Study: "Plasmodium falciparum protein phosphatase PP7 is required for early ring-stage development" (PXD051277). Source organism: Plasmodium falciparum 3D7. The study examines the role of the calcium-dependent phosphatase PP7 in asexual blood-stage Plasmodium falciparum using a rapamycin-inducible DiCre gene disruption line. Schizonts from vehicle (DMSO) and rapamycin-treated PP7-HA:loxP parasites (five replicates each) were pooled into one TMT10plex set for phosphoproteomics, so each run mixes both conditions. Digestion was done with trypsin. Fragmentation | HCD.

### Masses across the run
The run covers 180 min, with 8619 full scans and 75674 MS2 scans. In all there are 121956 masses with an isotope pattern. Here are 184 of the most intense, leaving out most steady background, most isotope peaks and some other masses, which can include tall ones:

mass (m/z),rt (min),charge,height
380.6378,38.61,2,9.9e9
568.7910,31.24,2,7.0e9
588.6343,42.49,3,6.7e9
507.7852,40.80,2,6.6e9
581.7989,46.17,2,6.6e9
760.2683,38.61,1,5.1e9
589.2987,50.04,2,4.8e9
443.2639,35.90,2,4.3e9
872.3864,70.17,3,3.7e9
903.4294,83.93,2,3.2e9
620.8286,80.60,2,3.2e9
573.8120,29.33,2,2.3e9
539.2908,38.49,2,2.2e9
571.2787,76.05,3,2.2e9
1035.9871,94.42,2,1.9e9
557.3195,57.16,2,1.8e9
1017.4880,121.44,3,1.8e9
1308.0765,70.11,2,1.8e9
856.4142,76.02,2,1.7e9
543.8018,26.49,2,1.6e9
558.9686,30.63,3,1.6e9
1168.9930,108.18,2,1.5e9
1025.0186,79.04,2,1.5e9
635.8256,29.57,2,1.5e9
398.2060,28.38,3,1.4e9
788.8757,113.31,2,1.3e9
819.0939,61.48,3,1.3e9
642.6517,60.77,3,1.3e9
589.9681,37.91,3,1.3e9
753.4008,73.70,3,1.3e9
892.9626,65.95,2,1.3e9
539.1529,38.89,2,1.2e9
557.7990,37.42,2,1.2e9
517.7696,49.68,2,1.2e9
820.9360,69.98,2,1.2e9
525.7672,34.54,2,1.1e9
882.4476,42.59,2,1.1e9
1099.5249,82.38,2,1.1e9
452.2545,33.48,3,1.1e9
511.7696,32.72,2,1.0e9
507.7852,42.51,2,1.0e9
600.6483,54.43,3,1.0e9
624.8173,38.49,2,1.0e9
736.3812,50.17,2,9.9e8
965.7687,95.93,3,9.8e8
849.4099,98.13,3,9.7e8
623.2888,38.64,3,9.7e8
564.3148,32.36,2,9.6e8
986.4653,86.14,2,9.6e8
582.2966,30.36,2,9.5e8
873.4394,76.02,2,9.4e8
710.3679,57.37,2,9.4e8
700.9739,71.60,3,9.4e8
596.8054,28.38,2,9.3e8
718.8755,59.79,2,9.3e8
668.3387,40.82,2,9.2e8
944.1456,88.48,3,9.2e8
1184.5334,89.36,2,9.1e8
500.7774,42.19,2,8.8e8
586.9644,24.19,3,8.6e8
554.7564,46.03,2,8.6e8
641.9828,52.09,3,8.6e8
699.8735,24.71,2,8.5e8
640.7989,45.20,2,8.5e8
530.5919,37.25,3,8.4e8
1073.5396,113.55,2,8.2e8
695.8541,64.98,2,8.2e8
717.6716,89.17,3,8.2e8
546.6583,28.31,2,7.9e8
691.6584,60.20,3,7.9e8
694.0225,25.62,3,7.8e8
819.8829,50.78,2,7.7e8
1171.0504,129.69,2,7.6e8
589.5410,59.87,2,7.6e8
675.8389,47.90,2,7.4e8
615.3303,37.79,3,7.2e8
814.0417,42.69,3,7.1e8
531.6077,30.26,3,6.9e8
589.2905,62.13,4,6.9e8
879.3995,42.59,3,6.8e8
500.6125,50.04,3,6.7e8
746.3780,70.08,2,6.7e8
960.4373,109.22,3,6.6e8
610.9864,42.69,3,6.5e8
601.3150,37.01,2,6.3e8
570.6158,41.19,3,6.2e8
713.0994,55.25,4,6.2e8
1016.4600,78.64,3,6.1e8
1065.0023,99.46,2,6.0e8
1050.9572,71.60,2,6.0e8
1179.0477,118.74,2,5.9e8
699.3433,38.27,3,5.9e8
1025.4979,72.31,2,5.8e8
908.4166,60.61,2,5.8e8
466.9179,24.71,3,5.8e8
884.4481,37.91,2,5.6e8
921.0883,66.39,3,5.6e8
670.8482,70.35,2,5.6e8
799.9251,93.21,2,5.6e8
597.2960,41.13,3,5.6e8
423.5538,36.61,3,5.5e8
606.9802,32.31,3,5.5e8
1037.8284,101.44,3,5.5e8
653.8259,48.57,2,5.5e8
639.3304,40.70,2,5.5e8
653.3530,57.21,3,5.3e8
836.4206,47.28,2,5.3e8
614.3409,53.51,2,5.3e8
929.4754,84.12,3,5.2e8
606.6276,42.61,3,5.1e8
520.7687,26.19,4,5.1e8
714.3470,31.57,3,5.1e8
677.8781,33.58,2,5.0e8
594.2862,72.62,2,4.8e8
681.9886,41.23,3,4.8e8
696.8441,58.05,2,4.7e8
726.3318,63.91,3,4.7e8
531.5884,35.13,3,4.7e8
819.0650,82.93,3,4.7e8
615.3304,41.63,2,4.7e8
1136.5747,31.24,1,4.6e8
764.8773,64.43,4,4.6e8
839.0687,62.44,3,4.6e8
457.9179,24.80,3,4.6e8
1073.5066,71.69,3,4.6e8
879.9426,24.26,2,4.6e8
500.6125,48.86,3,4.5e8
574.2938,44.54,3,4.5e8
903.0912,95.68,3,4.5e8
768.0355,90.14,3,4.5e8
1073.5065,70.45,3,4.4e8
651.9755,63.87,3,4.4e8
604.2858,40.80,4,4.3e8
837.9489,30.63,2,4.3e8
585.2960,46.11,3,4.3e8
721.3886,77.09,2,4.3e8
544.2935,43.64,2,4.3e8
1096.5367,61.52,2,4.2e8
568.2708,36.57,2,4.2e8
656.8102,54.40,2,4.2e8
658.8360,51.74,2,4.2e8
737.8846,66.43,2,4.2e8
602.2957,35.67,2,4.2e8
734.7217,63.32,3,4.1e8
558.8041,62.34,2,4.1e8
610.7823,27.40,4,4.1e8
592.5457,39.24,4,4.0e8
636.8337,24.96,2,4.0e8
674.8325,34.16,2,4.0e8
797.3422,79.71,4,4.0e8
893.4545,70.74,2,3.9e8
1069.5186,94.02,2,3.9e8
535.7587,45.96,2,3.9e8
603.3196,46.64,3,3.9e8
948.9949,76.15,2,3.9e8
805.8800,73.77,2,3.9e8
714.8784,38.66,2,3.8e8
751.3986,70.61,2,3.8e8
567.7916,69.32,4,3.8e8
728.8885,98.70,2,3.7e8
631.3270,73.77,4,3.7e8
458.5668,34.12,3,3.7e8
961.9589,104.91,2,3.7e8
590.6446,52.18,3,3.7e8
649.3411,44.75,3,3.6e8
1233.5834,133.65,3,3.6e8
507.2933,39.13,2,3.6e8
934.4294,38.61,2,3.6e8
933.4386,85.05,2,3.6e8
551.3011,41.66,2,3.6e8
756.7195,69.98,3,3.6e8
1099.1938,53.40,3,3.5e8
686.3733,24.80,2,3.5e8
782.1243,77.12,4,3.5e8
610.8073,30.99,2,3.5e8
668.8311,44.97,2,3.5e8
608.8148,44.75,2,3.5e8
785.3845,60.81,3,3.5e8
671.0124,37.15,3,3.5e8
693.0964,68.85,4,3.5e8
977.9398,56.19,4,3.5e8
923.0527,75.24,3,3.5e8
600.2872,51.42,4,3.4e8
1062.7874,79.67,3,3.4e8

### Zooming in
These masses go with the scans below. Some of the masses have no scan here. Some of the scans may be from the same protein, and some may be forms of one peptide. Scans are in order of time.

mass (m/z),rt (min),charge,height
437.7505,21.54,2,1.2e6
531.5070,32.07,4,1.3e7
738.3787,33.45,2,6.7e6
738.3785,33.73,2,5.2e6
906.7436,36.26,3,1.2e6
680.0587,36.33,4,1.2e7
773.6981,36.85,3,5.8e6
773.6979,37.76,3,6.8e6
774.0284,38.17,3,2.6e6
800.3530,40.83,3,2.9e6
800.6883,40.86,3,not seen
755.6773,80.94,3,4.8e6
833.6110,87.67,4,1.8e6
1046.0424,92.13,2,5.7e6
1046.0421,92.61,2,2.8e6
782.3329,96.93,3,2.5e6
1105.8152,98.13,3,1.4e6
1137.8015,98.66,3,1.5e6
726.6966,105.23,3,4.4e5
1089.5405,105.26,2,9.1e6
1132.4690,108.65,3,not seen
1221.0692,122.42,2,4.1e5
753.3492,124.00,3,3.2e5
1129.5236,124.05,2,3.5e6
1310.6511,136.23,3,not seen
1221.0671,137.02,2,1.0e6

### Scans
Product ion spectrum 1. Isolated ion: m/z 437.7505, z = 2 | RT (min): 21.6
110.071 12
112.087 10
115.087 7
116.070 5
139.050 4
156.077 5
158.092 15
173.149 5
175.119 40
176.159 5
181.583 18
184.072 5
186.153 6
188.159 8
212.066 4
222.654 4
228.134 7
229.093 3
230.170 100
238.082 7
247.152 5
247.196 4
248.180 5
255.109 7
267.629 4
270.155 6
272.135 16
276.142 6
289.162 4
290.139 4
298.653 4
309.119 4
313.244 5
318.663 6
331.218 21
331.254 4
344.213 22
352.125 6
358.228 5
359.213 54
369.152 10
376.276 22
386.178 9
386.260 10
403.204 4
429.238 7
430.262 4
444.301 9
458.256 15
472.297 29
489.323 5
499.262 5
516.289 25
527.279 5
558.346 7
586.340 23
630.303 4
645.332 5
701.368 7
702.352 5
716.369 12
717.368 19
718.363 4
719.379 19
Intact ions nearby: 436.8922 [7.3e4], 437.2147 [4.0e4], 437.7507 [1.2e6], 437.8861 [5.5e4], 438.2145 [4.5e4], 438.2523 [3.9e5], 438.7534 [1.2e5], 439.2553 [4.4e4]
Labelled peaks: nothing assigned
Proposed sequence: no peptide assigned

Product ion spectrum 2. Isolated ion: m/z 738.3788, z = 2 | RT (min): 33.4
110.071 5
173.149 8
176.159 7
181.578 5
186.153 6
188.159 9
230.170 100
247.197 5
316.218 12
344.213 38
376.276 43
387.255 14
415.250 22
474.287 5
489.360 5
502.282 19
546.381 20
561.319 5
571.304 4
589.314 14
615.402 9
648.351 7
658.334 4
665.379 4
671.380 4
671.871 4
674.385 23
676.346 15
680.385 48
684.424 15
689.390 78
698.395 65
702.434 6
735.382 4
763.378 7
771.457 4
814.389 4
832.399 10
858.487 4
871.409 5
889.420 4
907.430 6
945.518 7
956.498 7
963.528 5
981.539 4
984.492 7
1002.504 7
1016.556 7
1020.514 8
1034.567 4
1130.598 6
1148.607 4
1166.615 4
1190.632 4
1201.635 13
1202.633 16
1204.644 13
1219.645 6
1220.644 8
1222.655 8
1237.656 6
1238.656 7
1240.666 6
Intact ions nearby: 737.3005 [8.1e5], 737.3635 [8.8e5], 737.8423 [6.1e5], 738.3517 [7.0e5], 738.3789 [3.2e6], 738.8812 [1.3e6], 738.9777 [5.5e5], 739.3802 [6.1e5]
Labelled peaks: whole tag at 230.170, a1 at 316.218, b1 at 344.213, y1 at 376.276, a2 at 387.255, b2 at 415.250, a3 at 474.287, y2 at 489.360, b3 at 502.282, y3 at 546.381, a4 at 561.319, b4-18 at 571.304, b4 at 589.314, y4-98 at 615.402, a5 at 648.351, b5-18 at 658.334, b5 at 676.346, precursor-98^2+ at 689.390, y5-98 at 702.434, a6 at 735.382, b6 at 763.378, b7-98 at 832.399, b8-98 at 889.420, y8-98 at 963.528, b9-98 at 1002.504, y9-98 at 1034.567
Proposed sequence: (tmt)-NASSSSS(ph)GIK(tmt), 0.98
Source protein: Multidrug resistance-associated protein 1 (PF3D7_0112200, Q9U0N4)

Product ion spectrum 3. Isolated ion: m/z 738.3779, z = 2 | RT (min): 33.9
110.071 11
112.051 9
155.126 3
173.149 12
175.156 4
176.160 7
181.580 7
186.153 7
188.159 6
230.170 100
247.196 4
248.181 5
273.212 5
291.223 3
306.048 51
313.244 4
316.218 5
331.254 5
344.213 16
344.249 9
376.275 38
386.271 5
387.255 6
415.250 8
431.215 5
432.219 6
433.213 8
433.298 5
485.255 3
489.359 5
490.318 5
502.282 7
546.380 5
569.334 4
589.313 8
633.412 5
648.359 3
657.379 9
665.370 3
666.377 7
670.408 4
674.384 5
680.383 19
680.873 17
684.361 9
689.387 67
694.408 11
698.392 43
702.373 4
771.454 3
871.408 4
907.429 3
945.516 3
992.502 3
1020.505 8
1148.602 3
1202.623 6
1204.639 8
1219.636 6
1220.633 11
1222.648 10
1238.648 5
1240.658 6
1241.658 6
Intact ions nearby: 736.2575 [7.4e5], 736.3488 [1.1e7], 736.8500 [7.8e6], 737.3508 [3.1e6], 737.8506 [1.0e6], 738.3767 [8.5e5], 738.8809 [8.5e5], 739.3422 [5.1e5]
Same precursor as scan 2. A modification may sit on another residue here, which would move the fragments between the two sites. Recurring here: that scan's b1, b2, b3, b4, y1, y2 and y3.
Labelled peaks: whole tag at 230.170, a1 at 316.218, b1 at 344.213, y1 at 376.275, a2 at 387.255, b2 at 415.250, b3-17 at 485.255, y2 at 489.359, b3 at 502.282, y3 at 546.380, b4 at 589.313, y4 at 633.412, precursor-98^2+ at 689.387
Proposed sequence: (tmt)-NASSS(ph)SSGIK(tmt), 0.60; alternatively (tmt)-NASSSS(ph)SGIK(tmt), 0.30; alternatively (tmt)-NASS(ph)SSSGIK(tmt), 0.05
These differ only in where the modification sits.
Source protein: Multidrug resistance-associated protein 1 (PF3D7_0112200, Q9U0N4)

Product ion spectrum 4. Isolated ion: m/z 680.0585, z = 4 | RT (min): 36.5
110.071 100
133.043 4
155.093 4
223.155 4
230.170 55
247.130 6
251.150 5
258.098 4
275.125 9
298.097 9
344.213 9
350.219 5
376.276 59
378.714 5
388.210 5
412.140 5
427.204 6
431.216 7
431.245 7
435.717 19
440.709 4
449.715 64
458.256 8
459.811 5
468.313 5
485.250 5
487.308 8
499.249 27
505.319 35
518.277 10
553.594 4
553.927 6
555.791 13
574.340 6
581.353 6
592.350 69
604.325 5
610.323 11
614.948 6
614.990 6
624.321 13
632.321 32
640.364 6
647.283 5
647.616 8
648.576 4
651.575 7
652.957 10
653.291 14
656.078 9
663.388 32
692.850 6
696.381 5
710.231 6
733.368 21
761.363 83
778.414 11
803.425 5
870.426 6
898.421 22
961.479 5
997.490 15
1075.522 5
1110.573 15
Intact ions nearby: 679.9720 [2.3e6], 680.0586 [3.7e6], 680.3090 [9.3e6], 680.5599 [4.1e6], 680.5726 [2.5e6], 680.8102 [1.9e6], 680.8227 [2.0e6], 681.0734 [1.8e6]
Labelled peaks: imm. H at 110.071, imm. C(cam) at 133.043, int. LH-28 at 223.155, whole tag at 230.170, int. HH-28 at 247.130, int. LH at 251.150, int. HH at 275.125, int. HC(cam) at 298.097, b1 at 344.213, int. HVL at 350.219, y1 at 376.276, int. LHH at 388.210, int. HC(cam)N at 412.140, b2 at 431.245, b6-18^2+ at 440.709, b6^2+ at 449.715, y2-18 at 487.308, b7^2+ at 499.249, y2 at 505.319, b3 at 518.277, b12^3+ at 553.594, b12^3+ isotope at 553.927, b8^2+ at 555.791, y3-18 at 574.340, y3 at 592.350, a4 at 604.325, b9^2+ at 624.321, b4 at 632.321, y14^3+ at 652.957, y14^3+ isotope at 653.291, y4 at 663.388, b10^2+ at 692.850, a5 at 733.368, b5 at 761.363, y5 at 778.414, a6 at 870.426, b6 at 898.421, y7-98 at 961.479, b7 at 997.490, y8-98 at 1075.522, b8 at 1110.573
Proposed sequence: (tmt)-NSSNEHVLHHC(cam)NS(ph)NDASEK(tmt), 0.99
Source protein: Multidrug resistance-associated protein 1 (PF3D7_0112200, Q9U0N4)

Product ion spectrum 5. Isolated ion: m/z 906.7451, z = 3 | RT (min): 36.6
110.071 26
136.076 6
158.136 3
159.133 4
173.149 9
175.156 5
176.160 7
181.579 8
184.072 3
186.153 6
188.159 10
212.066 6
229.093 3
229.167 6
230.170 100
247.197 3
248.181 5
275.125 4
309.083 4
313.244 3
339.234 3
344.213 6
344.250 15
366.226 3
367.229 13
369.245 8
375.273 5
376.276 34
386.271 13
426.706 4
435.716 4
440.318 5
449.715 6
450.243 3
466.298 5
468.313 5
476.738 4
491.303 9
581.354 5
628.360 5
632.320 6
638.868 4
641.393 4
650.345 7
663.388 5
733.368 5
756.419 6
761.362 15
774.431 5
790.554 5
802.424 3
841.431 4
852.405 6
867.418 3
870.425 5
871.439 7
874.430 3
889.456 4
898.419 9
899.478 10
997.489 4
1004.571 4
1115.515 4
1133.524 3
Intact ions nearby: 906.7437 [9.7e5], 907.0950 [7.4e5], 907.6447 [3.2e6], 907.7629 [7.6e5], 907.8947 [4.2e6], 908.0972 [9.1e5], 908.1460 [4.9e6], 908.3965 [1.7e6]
Labelled peaks: imm. H at 110.071, whole tag at 230.170, b1 at 344.213, y1 at 376.276, b6^2+ at 449.715, b4 at 632.320, y4 at 663.388, a5 at 733.368, b5 at 761.362, a6 at 870.425, b6 at 898.419, b7 at 997.489
Proposed sequence: (tmt)-NSSNEHVLHHC(cam)NS(ph)NDASEK(tmt) with an M+1 precursor, 0.80
Source protein: Multidrug resistance-associated protein 1 (PF3D7_0112200, Q9U0N4), if the peptide is right

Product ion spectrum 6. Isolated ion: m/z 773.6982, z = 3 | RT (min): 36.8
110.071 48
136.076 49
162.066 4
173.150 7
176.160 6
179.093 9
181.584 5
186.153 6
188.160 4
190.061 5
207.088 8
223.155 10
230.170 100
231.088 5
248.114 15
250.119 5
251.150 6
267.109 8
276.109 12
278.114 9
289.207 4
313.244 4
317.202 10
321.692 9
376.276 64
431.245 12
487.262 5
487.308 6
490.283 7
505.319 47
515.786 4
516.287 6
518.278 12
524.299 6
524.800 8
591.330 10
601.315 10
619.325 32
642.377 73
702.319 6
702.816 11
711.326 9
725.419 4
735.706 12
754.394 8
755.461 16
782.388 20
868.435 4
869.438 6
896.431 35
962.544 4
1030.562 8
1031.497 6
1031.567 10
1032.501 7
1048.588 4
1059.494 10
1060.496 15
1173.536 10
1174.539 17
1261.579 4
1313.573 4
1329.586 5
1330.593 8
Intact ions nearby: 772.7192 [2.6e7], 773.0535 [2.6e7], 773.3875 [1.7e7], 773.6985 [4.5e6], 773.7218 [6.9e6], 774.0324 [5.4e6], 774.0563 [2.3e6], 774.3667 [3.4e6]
Labelled peaks: imm. H at 110.071, imm. Y at 136.076, int. HI-28 at 223.155, whole tag at 230.170, int. YN-28 at 250.119, int. HI at 251.150, int. HE at 267.109, int. YN at 278.114, a1 at 289.207, b1 at 317.202, y3^2+ at 321.692, y1 at 376.276, b2 at 431.245, y2-18 at 487.308, y6^2+ at 490.283, y2 at 505.319, b3 at 518.278, a4 at 591.330, b4-18 at 601.315, b4 at 619.325, y3 at 642.377, a5 at 754.394, y4 at 755.461, b5 at 782.388, a6 at 868.435, b6 at 896.431, a7 at 1031.497, a7 isotope at 1032.501, b7 at 1059.494, b8 at 1173.536, b10-98 at 1329.586, b10-98 isotope at 1330.593
Proposed sequence: (tmt)-SNSTYNYNS(ph)SHIHEK(tmt), 0.70; alternatively (tmt)-SNSTYNYNSS(ph)HIHEK(tmt), 0.30
These differ only in where the modification sits.
Source protein: Multidrug resistance-associated protein 1 (PF3D7_0112200, Q9U0N4)

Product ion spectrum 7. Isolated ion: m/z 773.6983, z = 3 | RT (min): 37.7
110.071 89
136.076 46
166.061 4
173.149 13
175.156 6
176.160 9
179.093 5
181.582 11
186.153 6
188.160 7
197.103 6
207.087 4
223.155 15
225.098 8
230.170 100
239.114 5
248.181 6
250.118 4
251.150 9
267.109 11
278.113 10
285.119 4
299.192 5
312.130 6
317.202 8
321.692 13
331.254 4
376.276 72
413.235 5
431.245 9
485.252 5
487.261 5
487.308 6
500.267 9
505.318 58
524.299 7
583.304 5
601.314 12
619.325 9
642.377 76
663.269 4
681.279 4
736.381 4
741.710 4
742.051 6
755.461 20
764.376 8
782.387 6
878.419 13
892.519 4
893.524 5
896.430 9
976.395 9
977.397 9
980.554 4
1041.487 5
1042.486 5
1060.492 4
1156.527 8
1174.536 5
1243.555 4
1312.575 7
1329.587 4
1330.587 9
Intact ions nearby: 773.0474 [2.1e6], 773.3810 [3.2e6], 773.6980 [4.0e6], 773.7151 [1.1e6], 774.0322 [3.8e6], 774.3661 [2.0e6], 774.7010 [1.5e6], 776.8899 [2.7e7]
Labelled peaks: imm. H at 110.071, imm. Y at 136.076, int. SH-28 at 197.103, int. SH-18 at 207.087, int. HI-28 at 223.155, int. SH at 225.098, whole tag at 230.170, int. HE-28 at 239.114, int. YN-28 at 250.118, int. HI at 251.150, int. HE at 267.109, int. YN at 278.113, int. SSH at 312.130, b1 at 317.202, y3^2+ at 321.692, y1 at 376.276, b2-18 at 413.235, b2 at 431.245, y2-18 at 487.308, b3-98 at 500.267, y2 at 505.318, b4-98 at 601.314, y3 at 642.377, b4-18 at 681.279, y4 at 755.461, b5-98 at 764.376, b6-98 at 878.419, y5 at 892.519, b6 at 976.395, b6 isotope at 977.397, b7-98 at 1041.487, b7-98 isotope at 1042.486, b10-98 at 1329.587
Proposed sequence: (tmt)-SNS(ph)TYNYNSSHIHEK(tmt), 0.65; alternatively (tmt)-SNSTYNYNS(ph)SHIHEK(tmt), 0.15; alternatively (tmt)-SNST(ph)YNYNSSHIHEK(tmt), 0.10; alternatively (tmt)-SNSTYNYNSS(ph)HIHEK(tmt), 0.05
These differ only in where the modification sits.
Source protein: Multidrug resistance-associated protein 1 (PF3D7_0112200, Q9U0N4)

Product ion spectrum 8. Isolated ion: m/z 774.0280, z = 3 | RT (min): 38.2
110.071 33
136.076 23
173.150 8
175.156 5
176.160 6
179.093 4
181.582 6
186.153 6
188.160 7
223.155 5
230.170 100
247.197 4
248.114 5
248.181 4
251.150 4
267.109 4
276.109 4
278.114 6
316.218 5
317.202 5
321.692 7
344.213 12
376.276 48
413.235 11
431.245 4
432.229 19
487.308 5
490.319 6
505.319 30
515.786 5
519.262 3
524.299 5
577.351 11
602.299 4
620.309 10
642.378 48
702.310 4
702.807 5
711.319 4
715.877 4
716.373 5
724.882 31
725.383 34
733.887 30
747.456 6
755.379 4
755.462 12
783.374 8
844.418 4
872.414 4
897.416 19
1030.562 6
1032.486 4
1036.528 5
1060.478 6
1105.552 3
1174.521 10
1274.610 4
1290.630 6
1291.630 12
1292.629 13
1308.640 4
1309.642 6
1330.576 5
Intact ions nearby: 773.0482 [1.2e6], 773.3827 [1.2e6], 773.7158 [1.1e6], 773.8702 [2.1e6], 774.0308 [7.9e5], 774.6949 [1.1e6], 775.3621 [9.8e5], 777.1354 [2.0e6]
Labelled peaks: imm. H at 110.071, imm. Y at 136.076, int. HI-28 at 223.155, whole tag at 230.170, int. HI at 251.150, int. HE at 267.109, int. YN at 278.114, b1 at 317.202, y3^2+ at 321.692, y1 at 376.276, b2 at 432.229, y2-18 at 487.308, y2 at 505.319, b3 at 519.262, b4-18 at 602.299, b4 at 620.309, y3 at 642.378, a5 at 755.379, y4 at 755.462, b5 at 783.374, b6 at 897.416, a7 at 1032.486, b7 at 1060.478, b8 at 1174.521, b10-98 at 1330.576
Proposed sequence: (tmt)-SN(deam)STYNYNSS(ph)HIHEK(tmt), 0.60
Source protein: Multidrug resistance-associated protein 1 (PF3D7_0112200, Q9U0N4), if the peptide is right

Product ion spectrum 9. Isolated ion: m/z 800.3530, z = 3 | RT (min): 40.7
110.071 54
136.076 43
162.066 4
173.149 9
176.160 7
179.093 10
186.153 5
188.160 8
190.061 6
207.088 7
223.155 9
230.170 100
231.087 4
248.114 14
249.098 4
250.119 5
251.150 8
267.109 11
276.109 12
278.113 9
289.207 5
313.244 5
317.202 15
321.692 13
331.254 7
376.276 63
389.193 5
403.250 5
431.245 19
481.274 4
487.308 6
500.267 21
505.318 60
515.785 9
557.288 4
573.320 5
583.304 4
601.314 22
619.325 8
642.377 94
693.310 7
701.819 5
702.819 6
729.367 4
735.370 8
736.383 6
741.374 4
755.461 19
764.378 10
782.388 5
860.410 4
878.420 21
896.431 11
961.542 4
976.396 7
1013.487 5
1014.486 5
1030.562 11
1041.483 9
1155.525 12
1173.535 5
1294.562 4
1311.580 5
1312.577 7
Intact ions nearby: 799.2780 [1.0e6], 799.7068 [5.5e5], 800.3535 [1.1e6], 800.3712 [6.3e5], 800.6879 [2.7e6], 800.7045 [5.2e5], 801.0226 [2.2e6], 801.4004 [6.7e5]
Labelled peaks: imm. H at 110.071, imm. Y at 136.076, int. HI-28 at 223.155, whole tag at 230.170, int. HE-18 at 249.098, int. YN-28 at 250.119, int. HI at 251.150, int. HE at 267.109, int. YN at 278.113, a1 at 289.207, b1 at 317.202, y3^2+ at 321.692, y1 at 376.276, a2 at 403.250, b2 at 431.245, y6-98^2+ at 481.274, y2-18 at 487.308, b3-18 at 500.267, y2 at 505.318, b4-18 at 601.314, b4 at 619.325, y3 at 642.377, y4 at 755.461, b5-18 at 764.378, b5 at 782.388, b6-18 at 878.420, b6 at 896.431, y6-98 at 961.542, y13-17^2+ at 976.396, b7-18 at 1041.483, b8-18 at 1155.525, b8 at 1173.535
Proposed sequence: (tmt)-SNSTYNYNS(ph)S(ph)HIHEK(tmt), 0.80; alternatively (tmt)-SNS(ph)TYNYNSS(ph)HIHEK(tmt), 0.15
These differ only in where the modification sits.
Source protein: Multidrug resistance-associated protein 1 (PF3D7_0112200, Q9U0N4)

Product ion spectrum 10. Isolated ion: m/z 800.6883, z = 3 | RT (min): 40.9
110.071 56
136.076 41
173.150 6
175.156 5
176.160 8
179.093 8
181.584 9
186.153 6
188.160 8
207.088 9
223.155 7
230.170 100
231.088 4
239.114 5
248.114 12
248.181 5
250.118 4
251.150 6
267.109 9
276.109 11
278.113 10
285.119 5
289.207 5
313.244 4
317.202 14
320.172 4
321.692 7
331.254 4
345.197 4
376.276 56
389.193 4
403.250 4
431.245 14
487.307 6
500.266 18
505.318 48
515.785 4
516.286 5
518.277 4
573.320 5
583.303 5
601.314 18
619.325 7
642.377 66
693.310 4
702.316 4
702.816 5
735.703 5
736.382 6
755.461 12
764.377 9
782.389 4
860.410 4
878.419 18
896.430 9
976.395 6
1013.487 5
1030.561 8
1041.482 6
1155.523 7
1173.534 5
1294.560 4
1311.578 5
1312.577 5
Labelled peaks: imm. H at 110.071, imm. Y at 136.076, int. HI-28 at 223.155, whole tag at 230.170, int. HE-28 at 239.114, int. YN-28 at 250.118, int. HI at 251.150, int. HE at 267.109, int. YN at 278.113, a1 at 289.207, b1 at 317.202, y3^2+ at 321.692, y1 at 376.276, a2 at 403.250, b2 at 431.245, y2-18 at 487.307, b3-18 at 500.266, y2 at 505.318, b3 at 518.277, b4-18 at 601.314, b4 at 619.325, y3 at 642.377, y4 at 755.461, b5-18 at 764.377, b5 at 782.389, b6-18 at 878.419, b6 at 896.430, y13-17^2+ at 976.395, b7-18 at 1041.482, b8-18 at 1155.523, b8 at 1173.534
Proposed sequence: (tmt)-SNSTYNYNS(ph)S(ph)HIHEK(tmt) with an M+1 precursor, 0.85
Source protein: Multidrug resistance-associated protein 1 (PF3D7_0112200, Q9U0N4)

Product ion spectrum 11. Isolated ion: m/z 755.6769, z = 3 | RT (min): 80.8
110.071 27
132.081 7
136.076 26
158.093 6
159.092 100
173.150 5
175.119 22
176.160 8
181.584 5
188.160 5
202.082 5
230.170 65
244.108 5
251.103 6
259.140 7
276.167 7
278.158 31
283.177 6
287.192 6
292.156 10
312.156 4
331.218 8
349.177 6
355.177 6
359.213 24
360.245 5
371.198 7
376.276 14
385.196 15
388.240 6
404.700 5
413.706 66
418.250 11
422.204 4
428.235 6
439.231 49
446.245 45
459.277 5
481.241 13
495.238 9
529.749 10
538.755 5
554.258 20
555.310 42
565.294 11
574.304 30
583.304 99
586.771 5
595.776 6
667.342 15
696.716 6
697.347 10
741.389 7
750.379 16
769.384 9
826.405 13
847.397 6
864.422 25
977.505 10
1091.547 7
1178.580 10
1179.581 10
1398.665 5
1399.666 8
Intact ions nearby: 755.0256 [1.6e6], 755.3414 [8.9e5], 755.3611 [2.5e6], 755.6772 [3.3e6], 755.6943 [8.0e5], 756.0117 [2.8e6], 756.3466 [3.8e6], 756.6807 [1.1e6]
Labelled peaks: imm. H at 110.071, imm. Y at 136.076, y1-17 at 158.093, imm. W at 159.092, y1 at 175.119, int. SN at 202.082, whole tag at 230.170, int. WG at 244.108, int. YS at 251.103, y2-17 at 259.140, y2 at 276.167, b3^2+ at 292.156, a1 at 331.218, b1 at 359.213, b4^2+ at 385.196, b5-18^2+ at 404.700, b5^2+ at 413.706, a2 at 418.250, y3-17 at 422.204, b2-18 at 428.235, y3 at 439.231, b2 at 446.245, b6^2+ at 495.238, b7-18^2+ at 529.749, b7^2+ at 538.755, y4 at 554.258, a3 at 555.310, b3-18 at 565.294, b3 at 583.304, b8-18^2+ at 586.771, b8^2+ at 595.776, y5 at 667.342, a4 at 741.389, y6-98 at 750.379, b4 at 769.384, b5 at 826.405, y7-98 at 864.422, y8-98 at 977.505, y9-98 at 1091.547, y10-98 at 1178.580, y10-98 isotope at 1179.581, y12-98 at 1398.665, b10-18 at 1399.666
Proposed sequence: (tmt)-ESHWGYSNLNT(ph)IDYTR, 0.99
Source protein: Multidrug resistance-associated protein 1 (PF3D7_0112200, Q9U0N4)

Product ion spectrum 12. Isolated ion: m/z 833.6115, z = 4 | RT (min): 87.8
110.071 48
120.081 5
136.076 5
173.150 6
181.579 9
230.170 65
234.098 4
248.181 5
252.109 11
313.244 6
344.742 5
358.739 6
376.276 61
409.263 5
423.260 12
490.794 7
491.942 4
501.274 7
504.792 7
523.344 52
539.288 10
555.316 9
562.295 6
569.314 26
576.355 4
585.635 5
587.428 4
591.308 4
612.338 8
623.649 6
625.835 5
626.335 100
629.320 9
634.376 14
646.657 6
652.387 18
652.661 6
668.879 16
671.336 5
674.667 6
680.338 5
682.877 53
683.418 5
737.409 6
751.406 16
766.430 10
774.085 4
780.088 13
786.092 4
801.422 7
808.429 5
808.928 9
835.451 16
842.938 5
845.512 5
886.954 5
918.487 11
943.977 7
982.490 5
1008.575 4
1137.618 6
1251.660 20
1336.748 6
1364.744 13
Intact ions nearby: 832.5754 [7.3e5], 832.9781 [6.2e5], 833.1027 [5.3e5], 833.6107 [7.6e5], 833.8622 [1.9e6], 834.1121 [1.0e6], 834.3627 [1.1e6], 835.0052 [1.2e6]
Labelled peaks: imm. H at 110.071, imm. F at 120.081, imm. Y at 136.076, whole tag at 230.170, int. HN at 252.109, b2^2+ at 358.739, y1 at 376.276, b3^2+ at 423.260, b8^3+ at 501.274, b4^2+ at 504.792, y2 at 523.344, b9^3+ at 539.288, b5^2+ at 569.314, b1 at 587.428, b6^2+ at 626.335, y3-18 at 634.376, y3 at 652.387, b7^2+ at 682.877, b8^2+ at 751.406, y4 at 766.430, b9^2+ at 808.429, b9^2+ isotope at 808.928, y5-98 at 835.451, b10-98^2+ at 842.938, b3 at 845.512, y6-98 at 982.490, b4 at 1008.575, b5 at 1137.618, b6 at 1251.660, a7 at 1336.748, b7 at 1364.744
Proposed sequence: (tmt)-K(tmt)EEYENIHNS(ph)SNS(ph)TM(ox)S(ph)NEFK(tmt), 0.35; alternatively (tmt)-K(tmt)EEYENIHNS(ph)S(ph)NSTM(ox)S(ph)NEFK(tmt), 0.30; alternatively (tmt)-K(tmt)EEYENIHNS(ph)SNST(ph)M(ox)S(ph)NEFK(tmt), 0.15; alternatively (tmt)-K(tmt)EEYENIHNSS(ph)NS(ph)TM(ox)S(ph)NEFK(tmt), 0.05
These differ only in where the modification sits.
Source protein: Multidrug resistance-associated protein 1 (PF3D7_0112200, Q9U0N4)

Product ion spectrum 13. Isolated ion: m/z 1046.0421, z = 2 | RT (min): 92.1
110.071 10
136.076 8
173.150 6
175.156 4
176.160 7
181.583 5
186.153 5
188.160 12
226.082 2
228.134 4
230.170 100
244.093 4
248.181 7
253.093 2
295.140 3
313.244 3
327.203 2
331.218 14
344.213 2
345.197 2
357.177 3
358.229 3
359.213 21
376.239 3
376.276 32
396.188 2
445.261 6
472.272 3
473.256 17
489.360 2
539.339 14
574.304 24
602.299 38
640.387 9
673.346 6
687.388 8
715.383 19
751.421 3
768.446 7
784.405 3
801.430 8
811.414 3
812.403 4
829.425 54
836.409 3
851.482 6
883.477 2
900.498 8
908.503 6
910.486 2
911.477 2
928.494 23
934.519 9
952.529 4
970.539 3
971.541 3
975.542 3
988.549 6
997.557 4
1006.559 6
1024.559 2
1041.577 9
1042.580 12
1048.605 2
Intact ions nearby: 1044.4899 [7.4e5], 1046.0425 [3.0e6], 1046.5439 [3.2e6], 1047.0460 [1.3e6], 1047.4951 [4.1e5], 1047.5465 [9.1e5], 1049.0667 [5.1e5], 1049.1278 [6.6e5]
Labelled peaks: imm. Y at 136.076, int. NE-18 at 226.082, int. LN at 228.134, whole tag at 230.170, int. NE at 244.093, int. LNV at 327.203, a1 at 331.218, int. NEL at 357.177, b1 at 359.213, y1 at 376.276, a2 at 445.261, b2 at 473.256, y2 at 539.339, a3 at 574.304, b3 at 602.299, y3 at 640.387, a4 at 687.388, b4 at 715.383, y4-17 at 751.421, y4 at 768.446, a5 at 801.430, b5-18 at 811.414, b5-17 at 812.403, b5 at 829.425, y5-98 at 851.482, a6 at 900.498, b6-18 at 910.486, b6 at 928.494, y6-98 at 952.529, b7-17 at 1024.559, b7 at 1041.577, b7 isotope at 1042.580
Proposed sequence: (tmt)-ENELNVITT(ph)QTYK(tmt), 0.80; alternatively (tmt)-ENELNVIT(ph)TQTYK(tmt), 0.20
These differ only in where the modification sits.
Source protein: Multidrug resistance-associated protein 1 (PF3D7_0112200, Q9U0N4)

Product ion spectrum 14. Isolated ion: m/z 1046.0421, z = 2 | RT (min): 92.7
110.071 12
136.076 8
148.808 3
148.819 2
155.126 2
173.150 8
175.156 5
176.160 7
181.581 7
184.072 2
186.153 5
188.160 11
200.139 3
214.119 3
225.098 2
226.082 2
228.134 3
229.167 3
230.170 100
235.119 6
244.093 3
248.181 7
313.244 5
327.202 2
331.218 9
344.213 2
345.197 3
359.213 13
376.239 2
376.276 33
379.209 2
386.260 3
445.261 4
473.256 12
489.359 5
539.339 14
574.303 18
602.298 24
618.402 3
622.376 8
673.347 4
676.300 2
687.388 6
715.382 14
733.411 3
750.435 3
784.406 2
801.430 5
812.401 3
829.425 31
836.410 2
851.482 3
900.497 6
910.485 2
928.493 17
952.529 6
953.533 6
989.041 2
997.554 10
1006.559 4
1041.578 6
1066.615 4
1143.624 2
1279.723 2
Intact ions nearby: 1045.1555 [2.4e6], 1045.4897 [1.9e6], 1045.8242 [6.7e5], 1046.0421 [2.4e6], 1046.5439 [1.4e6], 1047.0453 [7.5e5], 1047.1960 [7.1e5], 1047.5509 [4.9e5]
Labelled peaks: imm. Y at 136.076, int. LN-28 at 200.139, int. NV at 214.119, int. NE-18 at 226.082, int. LN at 228.134, whole tag at 230.170, int. NE at 244.093, int. LNV at 327.202, a1 at 331.218, b1 at 359.213, y1 at 376.276, a2 at 445.261, b2 at 473.256, y2 at 539.339, a3 at 574.303, b3 at 602.298, y3-98 at 622.376, a4 at 687.388, b4 at 715.382, y4-98 at 750.435, a5 at 801.430, b5-17 at 812.401, b5 at 829.425, y5-98 at 851.482, a6 at 900.497, b6-18 at 910.485, b6 at 928.493, y6-98 at 952.529, y6-98 isotope at 953.533, b7 at 1041.578
Proposed sequence: (tmt)-ENELNVITTQT(ph)YK(tmt), 0.90; alternatively (tmt)-ENELNVITT(ph)QTYK(tmt), 0.10
These differ only in where the modification sits.
Source protein: Multidrug resistance-associated protein 1 (PF3D7_0112200, Q9U0N4)

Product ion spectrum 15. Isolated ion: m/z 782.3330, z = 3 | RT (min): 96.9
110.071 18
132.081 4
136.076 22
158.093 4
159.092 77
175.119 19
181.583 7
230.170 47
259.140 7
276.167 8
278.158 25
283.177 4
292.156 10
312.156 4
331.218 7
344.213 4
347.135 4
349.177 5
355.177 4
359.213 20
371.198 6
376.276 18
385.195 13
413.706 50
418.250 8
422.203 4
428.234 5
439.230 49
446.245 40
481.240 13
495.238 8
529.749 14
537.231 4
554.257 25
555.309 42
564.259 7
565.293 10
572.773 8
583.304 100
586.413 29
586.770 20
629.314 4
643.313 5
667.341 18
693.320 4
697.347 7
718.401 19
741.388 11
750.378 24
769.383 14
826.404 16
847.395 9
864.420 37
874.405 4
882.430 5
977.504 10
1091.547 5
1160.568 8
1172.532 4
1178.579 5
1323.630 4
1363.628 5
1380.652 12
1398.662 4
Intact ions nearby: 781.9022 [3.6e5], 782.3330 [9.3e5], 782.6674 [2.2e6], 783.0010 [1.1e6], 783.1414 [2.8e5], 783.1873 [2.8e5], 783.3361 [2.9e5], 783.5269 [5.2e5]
Against scan 11, this peptide measures about 79.97 Da heavier. The peaks in common include scan 11's b5, b5^2+, b6^2+, y1, y2, y3, y4 and y5.
Labelled peaks: imm. H at 110.071, imm. Y at 136.076, y1-17 at 158.093, imm. W at 159.092, y1 at 175.119, whole tag at 230.170, y2-17 at 259.140, y2 at 276.167, b3^2+ at 292.156, a1 at 331.218, b1 at 359.213, b4^2+ at 385.195, b5^2+ at 413.706, a2 at 418.250, y3-17 at 422.203, b2-18 at 428.234, y3 at 439.230, b2 at 446.245, b6^2+ at 495.238, b7-98^2+ at 529.749, y4-17 at 537.231, y4 at 554.257, a3 at 555.309, b3-18 at 565.293, b3 at 583.304, b8-98^2+ at 586.770, b9-98^2+ at 643.313, y5 at 667.341, a4 at 741.388, y6-98 at 750.378, b4 at 769.383, b5 at 826.404, y7-98 at 864.420, y8-98 at 977.504, y9-98 at 1091.547, b8-98 at 1172.532
Proposed sequence: (tmt)-ESHWGYS(ph)NLNT(ph)IDYTR, 0.99
Source protein: Multidrug resistance-associated protein 1 (PF3D7_0112200, Q9U0N4)

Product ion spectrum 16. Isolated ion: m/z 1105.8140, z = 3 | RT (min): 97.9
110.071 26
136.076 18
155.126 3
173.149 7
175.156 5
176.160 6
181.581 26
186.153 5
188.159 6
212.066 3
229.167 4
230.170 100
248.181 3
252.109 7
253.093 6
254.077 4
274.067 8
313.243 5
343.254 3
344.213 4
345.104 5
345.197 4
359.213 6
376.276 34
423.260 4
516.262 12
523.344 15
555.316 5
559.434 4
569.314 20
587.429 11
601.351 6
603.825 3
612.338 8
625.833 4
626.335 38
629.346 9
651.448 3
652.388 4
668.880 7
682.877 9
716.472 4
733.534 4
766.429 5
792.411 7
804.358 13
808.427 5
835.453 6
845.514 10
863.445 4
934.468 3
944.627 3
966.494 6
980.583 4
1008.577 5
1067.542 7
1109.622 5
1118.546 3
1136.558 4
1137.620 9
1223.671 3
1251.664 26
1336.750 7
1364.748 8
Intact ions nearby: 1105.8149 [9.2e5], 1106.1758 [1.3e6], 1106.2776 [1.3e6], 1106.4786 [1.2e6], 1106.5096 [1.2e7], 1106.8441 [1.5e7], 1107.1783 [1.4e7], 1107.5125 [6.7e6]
Labelled peaks: imm. H at 110.071, imm. Y at 136.076, whole tag at 230.170, int. HN at 252.109, y1 at 376.276, b3^2+ at 423.260, y2 at 523.344, a1 at 559.434, b5^2+ at 569.314, b1 at 587.429, b6^2+ at 626.335, y3 at 652.388, b7^2+ at 682.877, b2 at 716.472, y4 at 766.429, b9^2+ at 808.427, y5-98 at 835.453, b3 at 845.514, y6-98 at 966.494, a4 at 980.583, b4 at 1008.577, y7-98 at 1067.542, a5 at 1109.622, b5 at 1137.620, a6 at 1223.671, b6 at 1251.664, a7 at 1336.750, b7 at 1364.748
Proposed sequence: (tmt)-K(tmt)EEYENIHNSS(ph)NS(ph)TMS(ph)NEFK(tmt), 0.40; alternatively (tmt)-K(tmt)EEYENIHNS(ph)SNS(ph)TMS(ph)NEFK(tmt), 0.25; alternatively (tmt)-K(tmt)EEYENIHNS(ph)S(ph)NSTMS(ph)NEFK(tmt), 0.25
These differ only in where the modification sits.
Source protein: Multidrug resistance-associated protein 1 (PF3D7_0112200, Q9U0N4)

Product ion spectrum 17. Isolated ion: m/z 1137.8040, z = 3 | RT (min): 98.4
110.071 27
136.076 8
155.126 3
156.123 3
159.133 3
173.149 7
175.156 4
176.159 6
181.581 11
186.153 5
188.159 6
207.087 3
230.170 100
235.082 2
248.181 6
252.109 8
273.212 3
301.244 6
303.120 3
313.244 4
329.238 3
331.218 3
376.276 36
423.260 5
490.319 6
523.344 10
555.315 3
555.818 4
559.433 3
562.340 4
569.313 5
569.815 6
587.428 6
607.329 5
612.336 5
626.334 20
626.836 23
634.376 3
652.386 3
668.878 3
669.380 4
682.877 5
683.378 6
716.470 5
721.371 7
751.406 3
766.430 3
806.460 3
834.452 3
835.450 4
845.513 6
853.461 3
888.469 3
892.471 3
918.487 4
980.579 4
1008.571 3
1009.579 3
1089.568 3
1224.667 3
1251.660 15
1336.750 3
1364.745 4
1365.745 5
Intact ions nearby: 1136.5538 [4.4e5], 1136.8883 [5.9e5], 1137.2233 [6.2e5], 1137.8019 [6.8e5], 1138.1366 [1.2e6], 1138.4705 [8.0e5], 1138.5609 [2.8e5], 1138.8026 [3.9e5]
Labelled peaks: imm. H at 110.071, imm. Y at 136.076, whole tag at 230.170, y1 at 376.276, b3^2+ at 423.260, y2 at 523.344, a1 at 559.433, b5^2+ at 569.313, b5^2+ isotope at 569.815, b1 at 587.428, b6^2+ at 626.334, b6^2+ isotope at 626.836, y3-18 at 634.376, y3 at 652.386, b7^2+ at 682.877, b7^2+ isotope at 683.378, b2 at 716.470, b8^2+ at 751.406, y4 at 766.430, y5-18 at 835.450, b3 at 845.513, y5 at 853.461, a4 at 980.579, b4 at 1008.571, b4 isotope at 1009.579, b6 at 1251.660, a7 at 1336.750, b7 at 1364.745, b7 isotope at 1365.745
Proposed sequence: (tmt)-K(tmt)EEYENIHNS(ph)S(ph)NS(ph)T(ph)M(ox)SNEFK(tmt), 0.55; alternatively (tmt)-K(tmt)EEYENIHNS(ph)S(ph)NS(ph)TM(ox)S(ph)NEFK(tmt), 0.10; alternatively (tmt)-K(tmt)EEYENIHNSS(ph)NS(ph)T(ph)M(ox)S(ph)NEFK(tmt), 0.10; alternatively (tmt)-K(tmt)EEYENIHNS(ph)SNS(ph)T(ph)M(ox)S(ph)NEFK(tmt), 0.10
These differ only in where the modification sits.
Source protein: Multidrug resistance-associated protein 1 (PF3D7_0112200, Q9U0N4)

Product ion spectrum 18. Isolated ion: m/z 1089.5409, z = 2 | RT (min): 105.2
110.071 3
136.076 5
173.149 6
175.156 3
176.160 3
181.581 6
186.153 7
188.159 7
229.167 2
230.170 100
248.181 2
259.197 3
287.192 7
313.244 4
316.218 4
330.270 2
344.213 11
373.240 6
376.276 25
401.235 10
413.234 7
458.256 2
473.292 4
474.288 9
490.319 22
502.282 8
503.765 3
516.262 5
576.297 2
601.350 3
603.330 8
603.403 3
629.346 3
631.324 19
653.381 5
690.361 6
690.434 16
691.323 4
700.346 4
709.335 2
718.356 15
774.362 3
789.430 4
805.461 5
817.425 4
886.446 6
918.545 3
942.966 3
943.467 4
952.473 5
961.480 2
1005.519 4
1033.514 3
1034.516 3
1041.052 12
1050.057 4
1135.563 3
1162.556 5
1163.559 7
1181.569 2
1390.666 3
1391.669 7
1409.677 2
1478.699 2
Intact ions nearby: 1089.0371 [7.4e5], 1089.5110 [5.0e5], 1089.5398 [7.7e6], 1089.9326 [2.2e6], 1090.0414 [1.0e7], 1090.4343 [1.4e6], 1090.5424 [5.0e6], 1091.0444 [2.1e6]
Labelled peaks: whole tag at 230.170, a1 at 259.197, b1 at 287.192, a2 at 373.240, y1 at 376.276, b2 at 401.235, y2-17 at 473.292, a3 at 474.288, y2 at 490.319, b3 at 502.282, a4 at 603.330, y3 at 603.403, b4 at 631.324, a5 at 690.361, y4 at 690.434, b5-18 at 700.346, b5 at 718.356, a6 at 789.430, y5 at 805.461, b6 at 817.425, b7-98 at 886.446, y6 at 918.545, b8-98 at 1033.514, b8-98 isotope at 1034.516, b9-98 at 1162.556, b9-98 isotope at 1163.559, b11-98 at 1390.666
Proposed sequence: (tmt)-GNTESVS(ph)FEIDSINK(tmt), 0.99
Source protein: Multidrug resistance-associated protein 1 (PF3D7_0112200, Q9U0N4)

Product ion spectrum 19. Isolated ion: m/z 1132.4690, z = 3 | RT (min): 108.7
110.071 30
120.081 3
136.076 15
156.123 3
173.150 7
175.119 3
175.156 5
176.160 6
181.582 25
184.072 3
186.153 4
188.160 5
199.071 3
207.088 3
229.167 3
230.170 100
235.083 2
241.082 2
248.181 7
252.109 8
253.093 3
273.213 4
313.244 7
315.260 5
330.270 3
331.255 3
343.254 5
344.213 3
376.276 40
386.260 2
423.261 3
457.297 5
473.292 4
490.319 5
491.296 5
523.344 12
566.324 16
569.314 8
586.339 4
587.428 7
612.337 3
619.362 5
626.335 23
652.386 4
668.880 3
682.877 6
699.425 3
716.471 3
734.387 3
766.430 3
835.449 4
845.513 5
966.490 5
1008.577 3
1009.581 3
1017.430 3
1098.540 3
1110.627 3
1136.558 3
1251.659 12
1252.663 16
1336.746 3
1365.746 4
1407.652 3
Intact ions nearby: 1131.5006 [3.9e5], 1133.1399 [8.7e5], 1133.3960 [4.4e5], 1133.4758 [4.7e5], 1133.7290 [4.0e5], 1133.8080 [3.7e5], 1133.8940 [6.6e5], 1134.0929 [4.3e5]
Labelled peaks: imm. H at 110.071, imm. F at 120.081, imm. Y at 136.076, whole tag at 230.170, y1 at 376.276, b3^2+ at 423.261, y2 at 523.344, b5^2+ at 569.314, b1 at 587.428, b6^2+ at 626.335, y3 at 652.386, b7^2+ at 682.877, b2 at 716.471, y4 at 766.430, y5-98 at 835.449, b3 at 845.513, y6-98 at 966.490, b4 at 1008.577, b4 isotope at 1009.581, b6 at 1251.659, b6 isotope at 1252.663
Proposed sequence: (tmt)-K(tmt)EEYENIHNS(ph)S(ph)NS(ph)TMS(ph)NEFK(tmt), 0.25; alternatively (tmt)-K(tmt)EEYENIHNSS(ph)NS(ph)T(ph)MS(ph)NEFK(tmt), 0.25; alternatively (tmt)-K(tmt)EEYENIHNS(ph)SNS(ph)T(ph)MS(ph)NEFK(tmt), 0.25; alternatively (tmt)-K(tmt)EEYENIHNS(ph)S(ph)NST(ph)MS(ph)NEFK(tmt), 0.20
These differ only in where the modification sits.
Source protein: Multidrug resistance-associated protein 1 (PF3D7_0112200, Q9U0N4)

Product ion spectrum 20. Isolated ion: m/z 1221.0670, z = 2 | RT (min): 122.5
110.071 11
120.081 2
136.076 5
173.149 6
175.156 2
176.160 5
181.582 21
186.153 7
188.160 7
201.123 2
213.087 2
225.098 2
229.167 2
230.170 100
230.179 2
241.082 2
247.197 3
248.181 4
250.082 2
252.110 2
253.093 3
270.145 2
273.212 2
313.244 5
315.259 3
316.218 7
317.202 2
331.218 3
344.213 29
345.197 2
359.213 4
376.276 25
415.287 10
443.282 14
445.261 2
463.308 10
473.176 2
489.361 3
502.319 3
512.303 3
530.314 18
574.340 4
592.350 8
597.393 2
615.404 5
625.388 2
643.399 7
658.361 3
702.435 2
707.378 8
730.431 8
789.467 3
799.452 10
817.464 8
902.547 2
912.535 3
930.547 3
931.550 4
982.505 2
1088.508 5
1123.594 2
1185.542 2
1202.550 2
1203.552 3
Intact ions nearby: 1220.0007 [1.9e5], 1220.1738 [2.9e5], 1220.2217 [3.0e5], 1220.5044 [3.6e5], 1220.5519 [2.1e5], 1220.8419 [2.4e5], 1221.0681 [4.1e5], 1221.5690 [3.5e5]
Labelled peaks: int. SL at 201.123, whole tag at 230.170, a1 at 316.218, b1 at 344.213, y1 at 376.276, a2 at 415.287, b2 at 443.282, y2 at 463.308, a3 at 502.319, b3-18 at 512.303, b3 at 530.314, y3-18 at 574.340, y3 at 592.350, a4 at 615.404, b4-18 at 625.388, b4 at 643.399, a5 at 702.435, y4 at 707.378, b5 at 730.431, a6 at 789.467, b6-18 at 799.452, b6 at 817.464, a7 at 902.547, b7-18 at 912.535, b7 at 930.547
Proposed sequence: (tmt)-NVSLSSIINS(ph)S(ph)QDDESK(tmt), 0.85; alternatively (tmt)-NVSLSS(ph)IINSS(ph)QDDESK(tmt), 0.10; alternatively (tmt)-NVSLSS(ph)IINS(ph)SQDDESK(tmt), 0.05
These differ only in where the modification sits.
Source protein: Multidrug resistance-associated protein 1 (PF3D7_0112200, Q9U0N4)

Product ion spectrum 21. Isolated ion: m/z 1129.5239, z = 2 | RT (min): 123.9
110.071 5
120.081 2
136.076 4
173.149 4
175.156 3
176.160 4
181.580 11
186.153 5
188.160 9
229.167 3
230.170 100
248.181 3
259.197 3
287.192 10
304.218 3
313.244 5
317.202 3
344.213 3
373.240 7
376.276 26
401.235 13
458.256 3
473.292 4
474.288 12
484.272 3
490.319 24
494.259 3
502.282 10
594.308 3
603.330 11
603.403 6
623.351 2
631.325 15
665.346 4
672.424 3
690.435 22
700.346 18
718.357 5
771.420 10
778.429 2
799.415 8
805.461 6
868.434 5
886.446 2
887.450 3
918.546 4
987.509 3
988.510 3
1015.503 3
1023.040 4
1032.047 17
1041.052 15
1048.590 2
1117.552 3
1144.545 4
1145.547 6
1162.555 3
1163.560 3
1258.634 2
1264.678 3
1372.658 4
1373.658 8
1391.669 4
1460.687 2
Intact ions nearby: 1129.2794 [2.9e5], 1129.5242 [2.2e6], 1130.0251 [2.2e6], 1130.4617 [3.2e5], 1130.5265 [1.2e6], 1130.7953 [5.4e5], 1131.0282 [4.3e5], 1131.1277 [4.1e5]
Compared with scan 18, this peptide measures about 79.97 Da heavier. Shared peaks include that scan's b3, b4, y1, y2, y3, y4, y5 and y6.
Labelled peaks: imm. F at 120.081, whole tag at 230.170, a1 at 259.197, b1 at 287.192, a2 at 373.240, y1 at 376.276, b2 at 401.235, y2-17 at 473.292, a3 at 474.288, b3-18 at 484.272, y2 at 490.319, b3 at 502.282, a4 at 603.330, y3 at 603.403, b4 at 631.325, y4-18 at 672.424, y4 at 690.435, b5-98 at 700.346, b6-98 at 799.415, y5 at 805.461, y6 at 918.546
Proposed sequence: (tmt)-GNTES(ph)VS(ph)FEIDSINK(tmt), 0.98
Source protein: Multidrug resistance-associated protein 1 (PF3D7_0112200, Q9U0N4)

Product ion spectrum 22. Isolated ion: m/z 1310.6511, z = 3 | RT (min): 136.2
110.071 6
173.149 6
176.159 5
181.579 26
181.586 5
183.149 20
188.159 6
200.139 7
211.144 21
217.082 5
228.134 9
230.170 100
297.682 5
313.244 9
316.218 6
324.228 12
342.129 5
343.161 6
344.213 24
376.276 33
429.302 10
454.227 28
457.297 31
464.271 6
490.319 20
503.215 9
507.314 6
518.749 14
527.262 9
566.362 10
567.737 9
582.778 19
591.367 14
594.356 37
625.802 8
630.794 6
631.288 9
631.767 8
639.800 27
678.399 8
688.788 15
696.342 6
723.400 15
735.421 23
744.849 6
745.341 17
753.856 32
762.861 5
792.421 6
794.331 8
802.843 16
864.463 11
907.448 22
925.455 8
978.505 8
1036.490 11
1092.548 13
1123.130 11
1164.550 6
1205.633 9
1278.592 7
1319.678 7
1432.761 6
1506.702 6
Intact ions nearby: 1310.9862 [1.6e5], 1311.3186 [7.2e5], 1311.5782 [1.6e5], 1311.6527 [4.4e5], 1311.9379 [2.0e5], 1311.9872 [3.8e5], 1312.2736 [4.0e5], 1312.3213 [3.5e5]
Labelled peaks: imm. H at 110.071, whole tag at 230.170, b6 at 907.448, b7 at 1036.490, b8 at 1164.550, b10 at 1278.592
Proposed sequence: (tmt)-AEEGQYEQGGLGSELK(tmt)QIC(cam)DITDK(tmt)HS(ph)NR, 0.25; alternatively (tmt)-AEEGQYEQGGLGSELK(tmt)QIC(cam)DIT(ph)DK(tmt)HSNR, 0.20; alternatively (tmt)-AEEGQYEQGGLGS(ph)ELK(tmt)QIC(cam)DITDK(tmt)HSNR, 0.10
These differ only in where the modification sits.
Source protein: Erythrocyte membrane protein 1 (EMP1, A0A0R5RXJ8), if the peptide is right

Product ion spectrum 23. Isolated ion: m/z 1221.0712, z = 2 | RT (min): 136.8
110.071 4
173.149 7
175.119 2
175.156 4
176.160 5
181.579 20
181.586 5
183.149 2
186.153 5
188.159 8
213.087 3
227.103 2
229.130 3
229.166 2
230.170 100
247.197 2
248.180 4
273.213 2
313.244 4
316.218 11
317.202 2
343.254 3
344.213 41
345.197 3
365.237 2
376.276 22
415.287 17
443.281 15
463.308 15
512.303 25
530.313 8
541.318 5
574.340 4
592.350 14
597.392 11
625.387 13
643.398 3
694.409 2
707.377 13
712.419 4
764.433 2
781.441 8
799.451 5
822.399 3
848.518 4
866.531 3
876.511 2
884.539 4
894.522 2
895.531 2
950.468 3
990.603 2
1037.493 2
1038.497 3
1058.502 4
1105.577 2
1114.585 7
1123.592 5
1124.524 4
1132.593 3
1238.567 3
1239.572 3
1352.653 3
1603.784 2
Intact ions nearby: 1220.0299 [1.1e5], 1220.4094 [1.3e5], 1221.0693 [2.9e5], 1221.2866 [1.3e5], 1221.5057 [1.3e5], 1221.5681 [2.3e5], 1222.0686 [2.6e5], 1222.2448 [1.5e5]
Same precursor as scan 20, but 14 min later. A modification may sit on another residue here, which would move the fragments between the two sites. Recurring here: scan 20's b1, b2, b3, b4, y1, y2, y3 and y4.
Labelled peaks: whole tag at 230.170, a1 at 316.218, b1 at 344.213, y1 at 376.276, a2 at 415.287, b2 at 443.281, y2 at 463.308, b3-18 at 512.303, b3 at 530.313, y3-18 at 574.340, y3 at 592.350, b4-18 at 625.387, b4 at 643.398, y4 at 707.377, b5-98 at 712.419, y5 at 822.399, y6 at 950.468, y7 at 1037.493, b8-98 at 1105.577, y8 at 1124.524, y9 at 1238.567, y9 isotope at 1239.572
Proposed sequence: (tmt)-NVSLS(ph)S(ph)IINSSQDDESK(tmt), 0.85; alternatively (tmt)-NVSLS(ph)SIINS(ph)SQDDESK(tmt), 0.10
These differ only in where the modification sits.
Source protein: Multidrug resistance-associated protein 1 (PF3D7_0112200, Q9U0N4)

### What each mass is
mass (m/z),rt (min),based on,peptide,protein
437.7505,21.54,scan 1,unlabelled,-
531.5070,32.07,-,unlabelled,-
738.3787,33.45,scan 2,(tmt)-NASSSSS(ph)GIK(tmt),Multidrug resistance-associated protein 1 (Q9U0N4)
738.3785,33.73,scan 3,(tmt)-NASSS(ph)SSGIK(tmt) (site uncertain),Multidrug resistance-associated protein 1 (Q9U0N4)
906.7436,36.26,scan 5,(tmt)-NSSNEHVLHHC(cam)NS(ph)NDASEK(tmt) with an M+1 precursor (uncertain),"Multidrug resistance-associated protein 1 (Q9U0N4), if the peptide is right"
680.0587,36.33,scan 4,(tmt)-NSSNEHVLHHC(cam)NS(ph)NDASEK(tmt),Multidrug resistance-associated protein 1 (Q9U0N4)
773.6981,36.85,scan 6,(tmt)-SNSTYNYNS(ph)SHIHEK(tmt) (site uncertain),Multidrug resistance-associated protein 1 (Q9U0N4)
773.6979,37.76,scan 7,(tmt)-SNS(ph)TYNYNSSHIHEK(tmt) (site uncertain),Multidrug resistance-associated protein 1 (Q9U0N4)
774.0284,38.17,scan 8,(tmt)-SN(deam)STYNYNSS(ph)HIHEK(tmt) (uncertain),"Multidrug resistance-associated protein 1 (Q9U0N4), if the peptide is right"
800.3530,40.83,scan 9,(tmt)-SNSTYNYNS(ph)S(ph)HIHEK(tmt) (site uncertain),Multidrug resistance-associated protein 1 (Q9U0N4)
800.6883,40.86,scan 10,(tmt)-SNSTYNYNS(ph)S(ph)HIHEK(tmt) with an M+1 precursor,Multidrug resistance-associated protein 1 (Q9U0N4)
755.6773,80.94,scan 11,(tmt)-ESHWGYSNLNT(ph)IDYTR,Multidrug resistance-associated protein 1 (Q9U0N4)
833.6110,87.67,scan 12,(tmt)-K(tmt)EEYENIHNS(ph)SNS(ph)TM(ox)S(ph)NEFK(tmt) (site uncertain),Multidrug resistance-associated protein 1 (Q9U0N4)
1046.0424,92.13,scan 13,(tmt)-ENELNVITT(ph)QTYK(tmt) (site uncertain),Multidrug resistance-associated protein 1 (Q9U0N4)
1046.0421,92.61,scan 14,(tmt)-ENELNVITTQT(ph)YK(tmt) (site uncertain),Multidrug resistance-associated protein 1 (Q9U0N4)
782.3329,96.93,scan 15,(tmt)-ESHWGYS(ph)NLNT(ph)IDYTR,Multidrug resistance-associated protein 1 (Q9U0N4)
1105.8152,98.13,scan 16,(tmt)-K(tmt)EEYENIHNSS(ph)NS(ph)TMS(ph)NEFK(tmt) (site uncertain),Multidrug resistance-associated protein 1 (Q9U0N4)
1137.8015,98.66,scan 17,(tmt)-K(tmt)EEYENIHNS(ph)S(ph)NS(ph)T(ph)M(ox)SNEFK(tmt) (site uncertain),Multidrug resistance-associated protein 1 (Q9U0N4)
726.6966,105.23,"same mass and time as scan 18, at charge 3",(tmt)-GNTESVS(ph)FEIDSINK(tmt),Multidrug resistance-associated protein 1 (Q9U0N4)
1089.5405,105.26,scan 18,(tmt)-GNTESVS(ph)FEIDSINK(tmt),Multidrug resistance-associated protein 1 (Q9U0N4)
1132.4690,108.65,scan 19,(tmt)-K(tmt)EEYENIHNS(ph)S(ph)NS(ph)TMS(ph)NEFK(tmt) (site uncertain),Multidrug resistance-associated protein 1 (Q9U0N4)
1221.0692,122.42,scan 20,(tmt)-NVSLSSIINS(ph)S(ph)QDDESK(tmt) (site uncertain),Multidrug resistance-associated protein 1 (Q9U0N4)
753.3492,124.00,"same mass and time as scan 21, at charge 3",(tmt)-GNTES(ph)VS(ph)FEIDSINK(tmt),Multidrug resistance-associated protein 1 (Q9U0N4)
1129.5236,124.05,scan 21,(tmt)-GNTES(ph)VS(ph)FEIDSINK(tmt),Multidrug resistance-associated protein 1 (Q9U0N4)
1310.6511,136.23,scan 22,(tmt)-AEEGQYEQGGLGSELK(tmt)QIC(cam)DITDK(tmt)HS(ph)NR (only a guess),"EMP1, if the peptide is right"
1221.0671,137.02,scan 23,(tmt)-NVSLS(ph)S(ph)IINSSQDDESK(tmt) (site uncertain),Multidrug resistance-associated protein 1 (Q9U0N4)

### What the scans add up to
- Scans 2, 3, 4, 6, 7, 9, 10, 11, 12, 13, 14, 15, 16, 17, 18, 19, 20, 21 and 23: 8 peptides of Multidrug resistance-associated protein 1 (PF3D7_0112200, Q9U0N4). These scans cover residues 85-103, 253-262, 611-645, 962-977, 1005-1019, 1491-1503 and 1521-1537 of its 1822 residues. Scans 5 and 8 may belong here too.